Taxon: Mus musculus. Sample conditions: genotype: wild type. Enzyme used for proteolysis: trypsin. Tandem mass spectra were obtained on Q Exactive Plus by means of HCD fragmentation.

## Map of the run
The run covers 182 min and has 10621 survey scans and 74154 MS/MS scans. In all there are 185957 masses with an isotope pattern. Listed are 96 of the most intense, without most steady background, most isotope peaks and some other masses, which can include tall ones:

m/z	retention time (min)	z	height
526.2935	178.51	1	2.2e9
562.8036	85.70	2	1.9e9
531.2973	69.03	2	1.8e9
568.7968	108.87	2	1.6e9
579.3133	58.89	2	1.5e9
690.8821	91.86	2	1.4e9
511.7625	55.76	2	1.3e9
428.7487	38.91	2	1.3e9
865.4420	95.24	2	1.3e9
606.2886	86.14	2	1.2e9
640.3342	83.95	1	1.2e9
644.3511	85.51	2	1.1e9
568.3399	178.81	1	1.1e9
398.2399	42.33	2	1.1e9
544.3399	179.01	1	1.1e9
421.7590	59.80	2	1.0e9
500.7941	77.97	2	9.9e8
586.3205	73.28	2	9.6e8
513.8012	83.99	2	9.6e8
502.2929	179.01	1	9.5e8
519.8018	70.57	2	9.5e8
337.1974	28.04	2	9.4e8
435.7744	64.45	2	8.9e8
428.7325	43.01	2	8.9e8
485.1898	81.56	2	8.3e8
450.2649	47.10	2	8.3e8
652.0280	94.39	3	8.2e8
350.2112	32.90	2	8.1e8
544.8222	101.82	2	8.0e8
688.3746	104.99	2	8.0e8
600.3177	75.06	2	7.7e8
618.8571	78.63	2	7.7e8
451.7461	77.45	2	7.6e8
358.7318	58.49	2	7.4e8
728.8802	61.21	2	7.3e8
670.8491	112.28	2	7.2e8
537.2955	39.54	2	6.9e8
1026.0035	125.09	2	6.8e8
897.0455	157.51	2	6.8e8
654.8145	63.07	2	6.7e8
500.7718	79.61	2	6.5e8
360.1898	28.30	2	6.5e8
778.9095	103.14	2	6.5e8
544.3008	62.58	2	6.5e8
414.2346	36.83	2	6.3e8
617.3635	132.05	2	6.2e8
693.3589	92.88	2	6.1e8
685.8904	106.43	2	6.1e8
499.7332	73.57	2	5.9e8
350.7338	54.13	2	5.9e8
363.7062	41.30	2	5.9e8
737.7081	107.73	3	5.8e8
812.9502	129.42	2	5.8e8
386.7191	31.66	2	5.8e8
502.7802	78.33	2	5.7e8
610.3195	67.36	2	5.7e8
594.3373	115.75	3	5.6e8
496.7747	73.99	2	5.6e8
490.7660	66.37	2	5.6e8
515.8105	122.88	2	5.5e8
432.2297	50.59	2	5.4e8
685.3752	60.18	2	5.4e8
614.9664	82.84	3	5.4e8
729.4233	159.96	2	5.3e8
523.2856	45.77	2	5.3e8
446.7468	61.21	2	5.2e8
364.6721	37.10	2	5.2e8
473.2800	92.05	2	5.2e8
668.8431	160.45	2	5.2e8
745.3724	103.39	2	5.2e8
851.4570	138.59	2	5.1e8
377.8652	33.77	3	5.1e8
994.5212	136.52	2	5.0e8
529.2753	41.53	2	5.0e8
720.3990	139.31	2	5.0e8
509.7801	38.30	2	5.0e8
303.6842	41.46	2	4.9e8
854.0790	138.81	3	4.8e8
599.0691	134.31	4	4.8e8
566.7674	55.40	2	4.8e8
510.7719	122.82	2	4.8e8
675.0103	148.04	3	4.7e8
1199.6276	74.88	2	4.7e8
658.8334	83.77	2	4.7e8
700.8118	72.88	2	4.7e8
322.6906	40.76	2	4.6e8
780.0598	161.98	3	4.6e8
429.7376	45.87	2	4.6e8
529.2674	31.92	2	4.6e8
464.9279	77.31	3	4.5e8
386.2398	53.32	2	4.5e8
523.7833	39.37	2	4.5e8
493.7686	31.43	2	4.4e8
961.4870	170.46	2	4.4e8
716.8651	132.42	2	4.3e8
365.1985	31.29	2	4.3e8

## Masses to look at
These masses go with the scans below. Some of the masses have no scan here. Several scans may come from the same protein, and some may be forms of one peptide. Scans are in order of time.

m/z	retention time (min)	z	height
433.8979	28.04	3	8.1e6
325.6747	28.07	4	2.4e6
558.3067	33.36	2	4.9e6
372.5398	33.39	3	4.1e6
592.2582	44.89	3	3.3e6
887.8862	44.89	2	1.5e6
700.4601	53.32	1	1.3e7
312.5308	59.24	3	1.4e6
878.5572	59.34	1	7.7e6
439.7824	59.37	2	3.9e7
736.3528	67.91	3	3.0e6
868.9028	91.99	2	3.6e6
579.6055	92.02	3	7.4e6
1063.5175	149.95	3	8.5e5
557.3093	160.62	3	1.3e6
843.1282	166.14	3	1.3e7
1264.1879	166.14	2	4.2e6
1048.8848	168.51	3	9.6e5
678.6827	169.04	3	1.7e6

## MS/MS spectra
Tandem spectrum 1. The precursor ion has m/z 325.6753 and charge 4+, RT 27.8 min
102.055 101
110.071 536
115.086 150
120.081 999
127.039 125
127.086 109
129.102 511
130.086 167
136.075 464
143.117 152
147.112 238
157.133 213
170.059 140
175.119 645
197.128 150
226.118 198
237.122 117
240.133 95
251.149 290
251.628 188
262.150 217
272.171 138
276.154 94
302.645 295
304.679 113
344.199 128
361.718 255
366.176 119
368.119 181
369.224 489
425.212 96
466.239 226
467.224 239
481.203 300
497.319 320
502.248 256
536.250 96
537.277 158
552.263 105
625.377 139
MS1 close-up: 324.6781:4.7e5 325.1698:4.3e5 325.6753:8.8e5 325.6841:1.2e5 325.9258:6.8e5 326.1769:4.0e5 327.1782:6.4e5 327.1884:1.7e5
ID: LHDDPPQKPPR (confident, 99%)
Peak assignments:
y1	175.12
y2	272.17
y3	369.22
y4	497.32
y5	625.38
y6++	361.72
b2	251.15
b3	366.18
b4	481.20
b8++	466.24
y5-NH3++	304.68
internal HDD	368.12
imm(H)	110.07

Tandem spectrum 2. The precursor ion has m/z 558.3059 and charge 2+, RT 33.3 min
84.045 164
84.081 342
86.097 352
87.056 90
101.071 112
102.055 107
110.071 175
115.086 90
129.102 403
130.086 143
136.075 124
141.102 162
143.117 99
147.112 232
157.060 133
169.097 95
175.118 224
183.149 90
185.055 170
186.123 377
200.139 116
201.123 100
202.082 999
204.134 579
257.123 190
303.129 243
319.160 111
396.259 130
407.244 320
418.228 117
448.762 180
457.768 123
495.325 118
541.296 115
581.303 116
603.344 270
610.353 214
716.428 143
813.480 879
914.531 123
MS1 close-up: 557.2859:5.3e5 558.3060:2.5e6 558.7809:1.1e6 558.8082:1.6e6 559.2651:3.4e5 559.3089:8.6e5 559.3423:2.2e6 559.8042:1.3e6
ID: SNTPIK(+57.02)VDGK (fairly confident, 90%)
Peak assignments:
y1	147.11
y2	204.13
y3	319.16
y4	418.23
y5	603.34
y6	716.43
y7	813.48
y7++	407.24
y8	914.53
y8++	457.77
b2	202.08
b3	303.13
y1-H2O	129.10
y1-NH3	130.09
y2-H2O	186.12
y8-H2O++	448.76
b2-NH3	185.06
internal PIK(+57.02)	396.26
internal PIK(+57.02)V	495.33
internal PIK(+57.02)VD	610.35
imm(K-NH3)	84.08
imm(L/I)	86.10
imm(N)	87.06

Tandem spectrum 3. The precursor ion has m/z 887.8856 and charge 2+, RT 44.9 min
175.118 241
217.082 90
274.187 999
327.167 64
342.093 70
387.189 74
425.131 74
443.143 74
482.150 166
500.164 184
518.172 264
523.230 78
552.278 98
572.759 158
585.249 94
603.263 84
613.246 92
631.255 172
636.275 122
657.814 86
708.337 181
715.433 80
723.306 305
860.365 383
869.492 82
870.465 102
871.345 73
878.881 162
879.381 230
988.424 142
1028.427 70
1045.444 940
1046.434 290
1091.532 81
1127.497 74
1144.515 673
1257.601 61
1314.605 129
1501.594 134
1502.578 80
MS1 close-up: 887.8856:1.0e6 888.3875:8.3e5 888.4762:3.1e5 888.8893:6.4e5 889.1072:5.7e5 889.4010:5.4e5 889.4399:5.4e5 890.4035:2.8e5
ID: EN(+0.98)DTGIVGQHSSC(+57.02)DVR (fairly confident, 95%)
Peak assignments:
y1	175.12
y2	274.19
y5	636.28
y6	723.31
y7	860.37
y8	988.42
y9	1045.44
y9++	523.23
y10	1144.52
y10++	572.76
y11	1257.60
y12++	657.81
y13++	708.34
b5	518.17
b6	631.26
b14	1501.59
y9-NH3	1028.43
y10-NH3	1127.50
b3-H2O	342.09
b4-H2O	443.14
b5-H2O	500.16
b6-H2O	613.25
a2	217.08
a6	603.26
precursor-H2O++	878.88
internal DTGI	387.19
precursor-H2O++ 13C	879.38

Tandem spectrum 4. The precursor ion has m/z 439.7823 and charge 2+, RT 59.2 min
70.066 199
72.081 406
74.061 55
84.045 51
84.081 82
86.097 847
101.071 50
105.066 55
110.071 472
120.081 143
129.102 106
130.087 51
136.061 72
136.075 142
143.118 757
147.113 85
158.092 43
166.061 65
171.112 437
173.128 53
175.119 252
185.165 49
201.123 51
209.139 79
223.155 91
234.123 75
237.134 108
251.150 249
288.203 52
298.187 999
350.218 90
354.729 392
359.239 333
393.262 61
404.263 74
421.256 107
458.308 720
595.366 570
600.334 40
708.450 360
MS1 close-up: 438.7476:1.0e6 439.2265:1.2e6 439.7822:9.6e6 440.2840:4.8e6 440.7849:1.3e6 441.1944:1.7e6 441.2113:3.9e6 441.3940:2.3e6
ID: AVLHVALR (confident, 99%)
Peak assignments:
y1	175.12
y2	288.20
y3	359.24
y4	458.31
y5	595.37
y5++	298.19
y6	708.45
y6++	354.73
y7++	404.26
b2	171.11
b4	421.26
y1-NH3	158.09
a2	143.12
a4	393.26
internal HV-CO	209.14
internal LH-CO	223.16
internal HV	237.13
internal LH	251.15
internal VLH	350.22
imm(V)	72.08
imm(L/I)	86.10
imm(H)	110.07

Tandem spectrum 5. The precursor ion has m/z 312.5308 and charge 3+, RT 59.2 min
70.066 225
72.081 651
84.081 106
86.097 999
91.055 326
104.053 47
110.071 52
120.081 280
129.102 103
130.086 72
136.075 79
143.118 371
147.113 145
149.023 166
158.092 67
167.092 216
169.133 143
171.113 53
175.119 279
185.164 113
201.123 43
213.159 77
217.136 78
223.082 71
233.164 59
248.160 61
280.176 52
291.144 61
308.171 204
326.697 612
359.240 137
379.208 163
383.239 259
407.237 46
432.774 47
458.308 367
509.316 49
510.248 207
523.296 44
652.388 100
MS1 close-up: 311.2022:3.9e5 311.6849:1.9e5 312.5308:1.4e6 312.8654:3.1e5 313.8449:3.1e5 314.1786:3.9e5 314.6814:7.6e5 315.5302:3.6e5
Against scan 4, the neutral mass is about 57.02 Da heavier. Recurring here: scan 4's b2, y1, y3 and y4. Moved by the same mass, divided by the ion's charge: that scan's y5 to 652.39, y5++ to 326.70, y6++ to 383.24, y7++ to 432.77.
ID: AVLH(+57.02)VALR (fairly confident, 90%)
Peak assignments:
y1	175.12
y3	359.24
y4	458.31
y5	652.39
y5++	326.70
y6++	383.24
y7++	432.77
b2	171.11
y1-NH3	158.09
a2	143.12
internal VL-CO	185.16
internal VL	213.16
internal LH(+57.02)-CO	280.18
internal LH(+57.02)	308.17
internal VLH(+57.02)	407.24
imm(V)	72.08
imm(L/I)	86.10
imm(H)	110.07

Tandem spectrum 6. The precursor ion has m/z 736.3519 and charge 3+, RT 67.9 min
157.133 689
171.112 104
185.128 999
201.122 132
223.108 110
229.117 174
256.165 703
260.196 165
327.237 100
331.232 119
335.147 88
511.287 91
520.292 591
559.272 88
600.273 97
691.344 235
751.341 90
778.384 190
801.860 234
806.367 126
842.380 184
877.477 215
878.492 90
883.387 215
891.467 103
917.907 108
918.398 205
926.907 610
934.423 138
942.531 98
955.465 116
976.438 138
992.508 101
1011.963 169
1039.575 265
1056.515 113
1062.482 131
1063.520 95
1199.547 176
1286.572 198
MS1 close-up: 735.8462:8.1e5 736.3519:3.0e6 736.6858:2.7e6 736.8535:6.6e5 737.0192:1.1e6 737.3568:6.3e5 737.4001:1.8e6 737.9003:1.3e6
ID: ALAVSYTNTSHQQDAC(+57.02)EALK (confident, 99%)
Peak assignments:
y2	260.20
y3	331.23
y6	691.34
y7	806.37
y8	934.42
y9	1062.48
y10	1199.55
y10++	600.27
y11	1286.57
y13++	751.34
y14++	801.86
y15++	883.39
y16++	926.91
y17++	976.44
y18++	1011.96
b2	185.13
b3	256.17
y16-H2O++	917.91
y16-NH3++	918.40
a2	157.13
internal AV	171.11

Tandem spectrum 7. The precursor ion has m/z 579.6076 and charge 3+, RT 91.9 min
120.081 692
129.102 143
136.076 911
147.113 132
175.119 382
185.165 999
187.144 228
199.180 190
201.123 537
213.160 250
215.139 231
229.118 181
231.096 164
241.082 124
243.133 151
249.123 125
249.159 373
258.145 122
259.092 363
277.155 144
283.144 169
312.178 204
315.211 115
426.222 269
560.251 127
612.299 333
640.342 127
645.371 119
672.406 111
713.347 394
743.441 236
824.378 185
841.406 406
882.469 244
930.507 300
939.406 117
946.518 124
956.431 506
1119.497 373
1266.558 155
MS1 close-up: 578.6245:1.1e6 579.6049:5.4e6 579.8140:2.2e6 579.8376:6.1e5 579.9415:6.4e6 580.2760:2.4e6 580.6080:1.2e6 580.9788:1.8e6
ID: VIEEFYN(+0.98)QTWNHR (confident, 98%)
Peak assignments:
y1	175.12
y2	312.18
y3	426.22
y4	612.30
y5	713.35
y6	841.41
y7	956.43
y8	1119.50
y8++	560.25
y9	1266.56
b2	213.16
y6-NH3	824.38
y7-NH3	939.41
a2	185.17
internal IE-CO	215.14
internal EE-CO	231.10
internal EE-H2O	241.08
internal IE	243.13
internal EE	259.09
imm(F)	120.08
imm(Y)	136.08

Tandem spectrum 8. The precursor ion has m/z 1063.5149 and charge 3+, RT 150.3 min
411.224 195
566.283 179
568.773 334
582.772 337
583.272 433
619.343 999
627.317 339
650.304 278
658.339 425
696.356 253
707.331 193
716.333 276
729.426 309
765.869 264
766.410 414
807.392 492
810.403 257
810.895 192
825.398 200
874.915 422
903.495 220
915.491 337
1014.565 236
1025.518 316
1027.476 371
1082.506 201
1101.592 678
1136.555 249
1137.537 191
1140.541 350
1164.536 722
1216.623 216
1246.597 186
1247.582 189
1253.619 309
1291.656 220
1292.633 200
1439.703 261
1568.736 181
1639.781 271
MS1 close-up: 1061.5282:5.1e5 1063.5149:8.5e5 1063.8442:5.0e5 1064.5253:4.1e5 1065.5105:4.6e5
ID: MRPIGHDGYHPTSVAEWLDSIELGDYTK as its M+1 isotope (fairly confident, 90%)
Peak assignments:
y3	411.22
y5	583.27
y6	696.36
y7	825.40
y9	1025.52
y10	1140.54
y11	1253.62
y11++	627.32
y12	1439.70
y13	1568.74
y14	1639.78
b7	807.39
b9	1027.48
b10	1164.54
b10++	582.77
b16++	874.92
b22++	1246.60
b13-H2O++	716.33
b14-H2O++	765.87

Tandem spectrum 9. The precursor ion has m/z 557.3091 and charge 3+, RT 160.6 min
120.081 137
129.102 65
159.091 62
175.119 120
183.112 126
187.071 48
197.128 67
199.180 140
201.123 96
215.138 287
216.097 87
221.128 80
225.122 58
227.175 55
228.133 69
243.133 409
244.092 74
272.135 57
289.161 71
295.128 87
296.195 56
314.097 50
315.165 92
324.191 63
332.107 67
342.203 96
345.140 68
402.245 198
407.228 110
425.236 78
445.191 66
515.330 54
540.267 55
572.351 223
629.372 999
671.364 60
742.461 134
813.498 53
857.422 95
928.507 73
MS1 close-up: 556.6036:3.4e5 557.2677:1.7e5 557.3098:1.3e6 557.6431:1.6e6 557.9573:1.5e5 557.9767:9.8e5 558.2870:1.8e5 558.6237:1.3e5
ID: LLDSELADALGGLLNR (confident, 99%)
Peak assignments:
y1	175.12
y2	289.16
y3	402.25
y4	515.33
y5	572.35
y6	629.37
y7	742.46
y8	813.50
b2	227.18
b3	342.20
b6	671.36
b8	857.42
y2-NH3	272.14
b3-H2O	324.19
b5-H2O	540.27
a2	199.18
internal AD	187.07
internal EL-CO	215.14
internal EL-H2O	225.12
internal LN	228.13
internal EL	243.13
internal DSE-H2O	314.10
internal DSE	332.11
internal LDSE	445.19

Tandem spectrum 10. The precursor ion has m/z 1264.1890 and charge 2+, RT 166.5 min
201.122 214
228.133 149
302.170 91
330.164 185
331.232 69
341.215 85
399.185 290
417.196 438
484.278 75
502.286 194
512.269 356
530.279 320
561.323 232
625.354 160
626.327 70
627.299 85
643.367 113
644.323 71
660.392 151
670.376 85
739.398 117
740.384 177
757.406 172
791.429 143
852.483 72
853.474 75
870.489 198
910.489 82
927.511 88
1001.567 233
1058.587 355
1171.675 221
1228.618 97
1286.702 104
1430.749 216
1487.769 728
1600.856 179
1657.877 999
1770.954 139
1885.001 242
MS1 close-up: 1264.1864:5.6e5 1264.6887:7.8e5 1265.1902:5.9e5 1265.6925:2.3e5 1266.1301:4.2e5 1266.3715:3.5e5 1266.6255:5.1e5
ID: SITDIINIGIGGSDLGPLMVTEALK (confident, 99%)
Peak assignments:
y3	331.23
y5	561.32
y6	660.39
y7	791.43
y9	1001.57
y10	1058.59
y11	1171.68
y12	1286.70
y14	1430.75
y15	1487.77
y16	1600.86
y17	1657.88
y18	1770.95
y19	1885.00
b2	201.12
b3	302.17
b4	417.20
b5	530.28
b6	643.37
b7	757.41
b8	870.49
b9	927.51
b4-H2O	399.19
b5-H2O	512.27
b6-H2O	625.35
b7-H2O	739.40
b7-NH3	740.38
b8-H2O	852.48
b9-NH3	910.49
a5	502.29
internal IN	228.13
internal ITD	330.16
internal IIN	341.22

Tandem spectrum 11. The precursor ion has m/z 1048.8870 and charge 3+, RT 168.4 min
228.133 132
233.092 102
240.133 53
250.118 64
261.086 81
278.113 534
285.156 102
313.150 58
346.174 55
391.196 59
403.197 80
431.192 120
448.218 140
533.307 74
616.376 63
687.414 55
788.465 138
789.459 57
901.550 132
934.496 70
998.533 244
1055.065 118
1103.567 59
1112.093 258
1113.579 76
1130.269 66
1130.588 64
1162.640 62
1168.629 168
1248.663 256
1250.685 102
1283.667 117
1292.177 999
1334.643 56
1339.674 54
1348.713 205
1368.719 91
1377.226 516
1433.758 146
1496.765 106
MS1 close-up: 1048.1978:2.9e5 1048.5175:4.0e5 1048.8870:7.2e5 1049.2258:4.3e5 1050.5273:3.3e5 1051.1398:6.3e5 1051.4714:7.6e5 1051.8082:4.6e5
ID: YNLGISC(+57.02)INLGAYREAVSNFLTALSLQR as its M+1 isotope (confident, 99%)
Peak assignments:
y5	616.38
y6	687.41
y7	788.47
y8	901.55
y10	1162.64
y16++	934.50
y18++	998.53
y19++	1055.07
y20++	1112.09
y21++	1168.63
y22++	1248.66
y23++	1292.18
y24++	1348.71
y25++	1377.23
y26++	1433.76
b2	278.11
b3	391.20
b4	448.22
y20-NH3++	1103.57
y23-NH3++	1283.67
y25-NH3++	1368.72
b2-NH3	261.09
b4-NH3	431.19
b10-H2O	1130.59
a2	250.12
internal NL	228.13
internal NLG	285.16

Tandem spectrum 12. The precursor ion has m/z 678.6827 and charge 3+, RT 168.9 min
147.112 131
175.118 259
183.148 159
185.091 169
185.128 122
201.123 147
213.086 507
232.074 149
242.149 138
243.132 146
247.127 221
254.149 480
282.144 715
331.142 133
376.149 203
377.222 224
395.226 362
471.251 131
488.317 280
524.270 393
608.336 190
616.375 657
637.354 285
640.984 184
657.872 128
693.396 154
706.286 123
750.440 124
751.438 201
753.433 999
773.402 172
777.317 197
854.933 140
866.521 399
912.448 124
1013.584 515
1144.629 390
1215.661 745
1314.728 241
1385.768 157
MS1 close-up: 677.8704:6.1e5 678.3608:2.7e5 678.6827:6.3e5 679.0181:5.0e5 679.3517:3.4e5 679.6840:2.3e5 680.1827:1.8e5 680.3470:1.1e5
ID: LPDYC(+57.02)AVAMFIHQLLSR (confident, 99%)
Peak assignments:
y1	175.12
y4	488.32
y5	616.38
y6	753.43
y6++	377.22
y7	866.52
y8	1013.58
y9	1144.63
y10	1215.66
y10++	608.34
y11	1314.73
y11++	657.87
y12	1385.77
y12++	693.40
y13++	773.40
y14++	854.93
y15++	912.45
y16+++	640.98
a2	183.15
internal PD-CO	185.09
internal LS	201.12
internal PD	213.09
internal C(+57.02)A	232.07
internal QL	242.15
internal C(+57.02)AV	331.14
internal PDY	376.15
internal PDYC(+57.02)AV	706.29

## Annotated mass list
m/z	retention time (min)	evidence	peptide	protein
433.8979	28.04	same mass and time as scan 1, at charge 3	LHDDPPQKPPR	Anks1b
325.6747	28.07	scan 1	LHDDPPQKPPR	Anks1b
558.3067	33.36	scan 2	SNTPIK(+57.02)VDGK	Gpi
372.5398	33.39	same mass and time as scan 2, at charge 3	SNTPIK(+57.02)VDGK	Gpi
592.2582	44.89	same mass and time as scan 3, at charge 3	EN(+0.98)DTGIVGQHSSC(+57.02)DVR	Entpd2
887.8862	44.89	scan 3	EN(+0.98)DTGIVGQHSSC(+57.02)DVR	Entpd2
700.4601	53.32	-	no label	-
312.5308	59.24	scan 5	AVLH(+57.02)VALR	Gpi
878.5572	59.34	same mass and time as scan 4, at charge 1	AVLHVALR	Gpi
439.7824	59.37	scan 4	AVLHVALR	Gpi
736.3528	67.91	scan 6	ALAVSYTNTSHQQDAC(+57.02)EALK	Pex5l
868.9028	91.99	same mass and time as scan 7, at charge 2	VIEEFYN(+0.98)QTWNHR	Slc2a1
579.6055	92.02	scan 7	VIEEFYN(+0.98)QTWNHR	Slc2a1
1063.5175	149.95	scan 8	MRPIGHDGYHPTSVAEWLDSIELGDYTK as its M+1 isotope	Anks1b
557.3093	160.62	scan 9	LLDSELADALGGLLNR	Mars2
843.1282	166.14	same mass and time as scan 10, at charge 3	SITDIINIGIGGSDLGPLMVTEALK	Gpi
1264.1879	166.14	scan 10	SITDIINIGIGGSDLGPLMVTEALK	Gpi
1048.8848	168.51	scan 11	YNLGISC(+57.02)INLGAYREAVSNFLTALSLQR as its M+1 isotope	Pex5l
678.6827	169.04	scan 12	LPDYC(+57.02)AVAMFIHQLLSR	Entpd2

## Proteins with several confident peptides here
- Scans 1 and 8: 2 peptides of Ankyrin repeat and sterile alpha motif domain-containing protein 1B (Anks1b, Q8BIZ1). These scans cover residues 875-902 and 946-956 of its 1259 residues.
- Scans 2, 4, 5 and 10: 3 peptides of Glucose-6-phosphate isomerase (Gpi, P06745). These scans cover residues 97-104, 107-116 and 148-172 of its 558 residues.
- Scans 3 and 12: 2 peptides of Ectonucleoside triphosphate diphosphohydrolase 2 (Entpd2, O55026). These scans cover residues 63-78 and 395-411 of its 495 residues.
- Scans 6 and 11: 2 peptides of PEX5-related protein (Pex5l, Q8C437). These scans cover residues 340-359 and 487-514 of its 567 residues.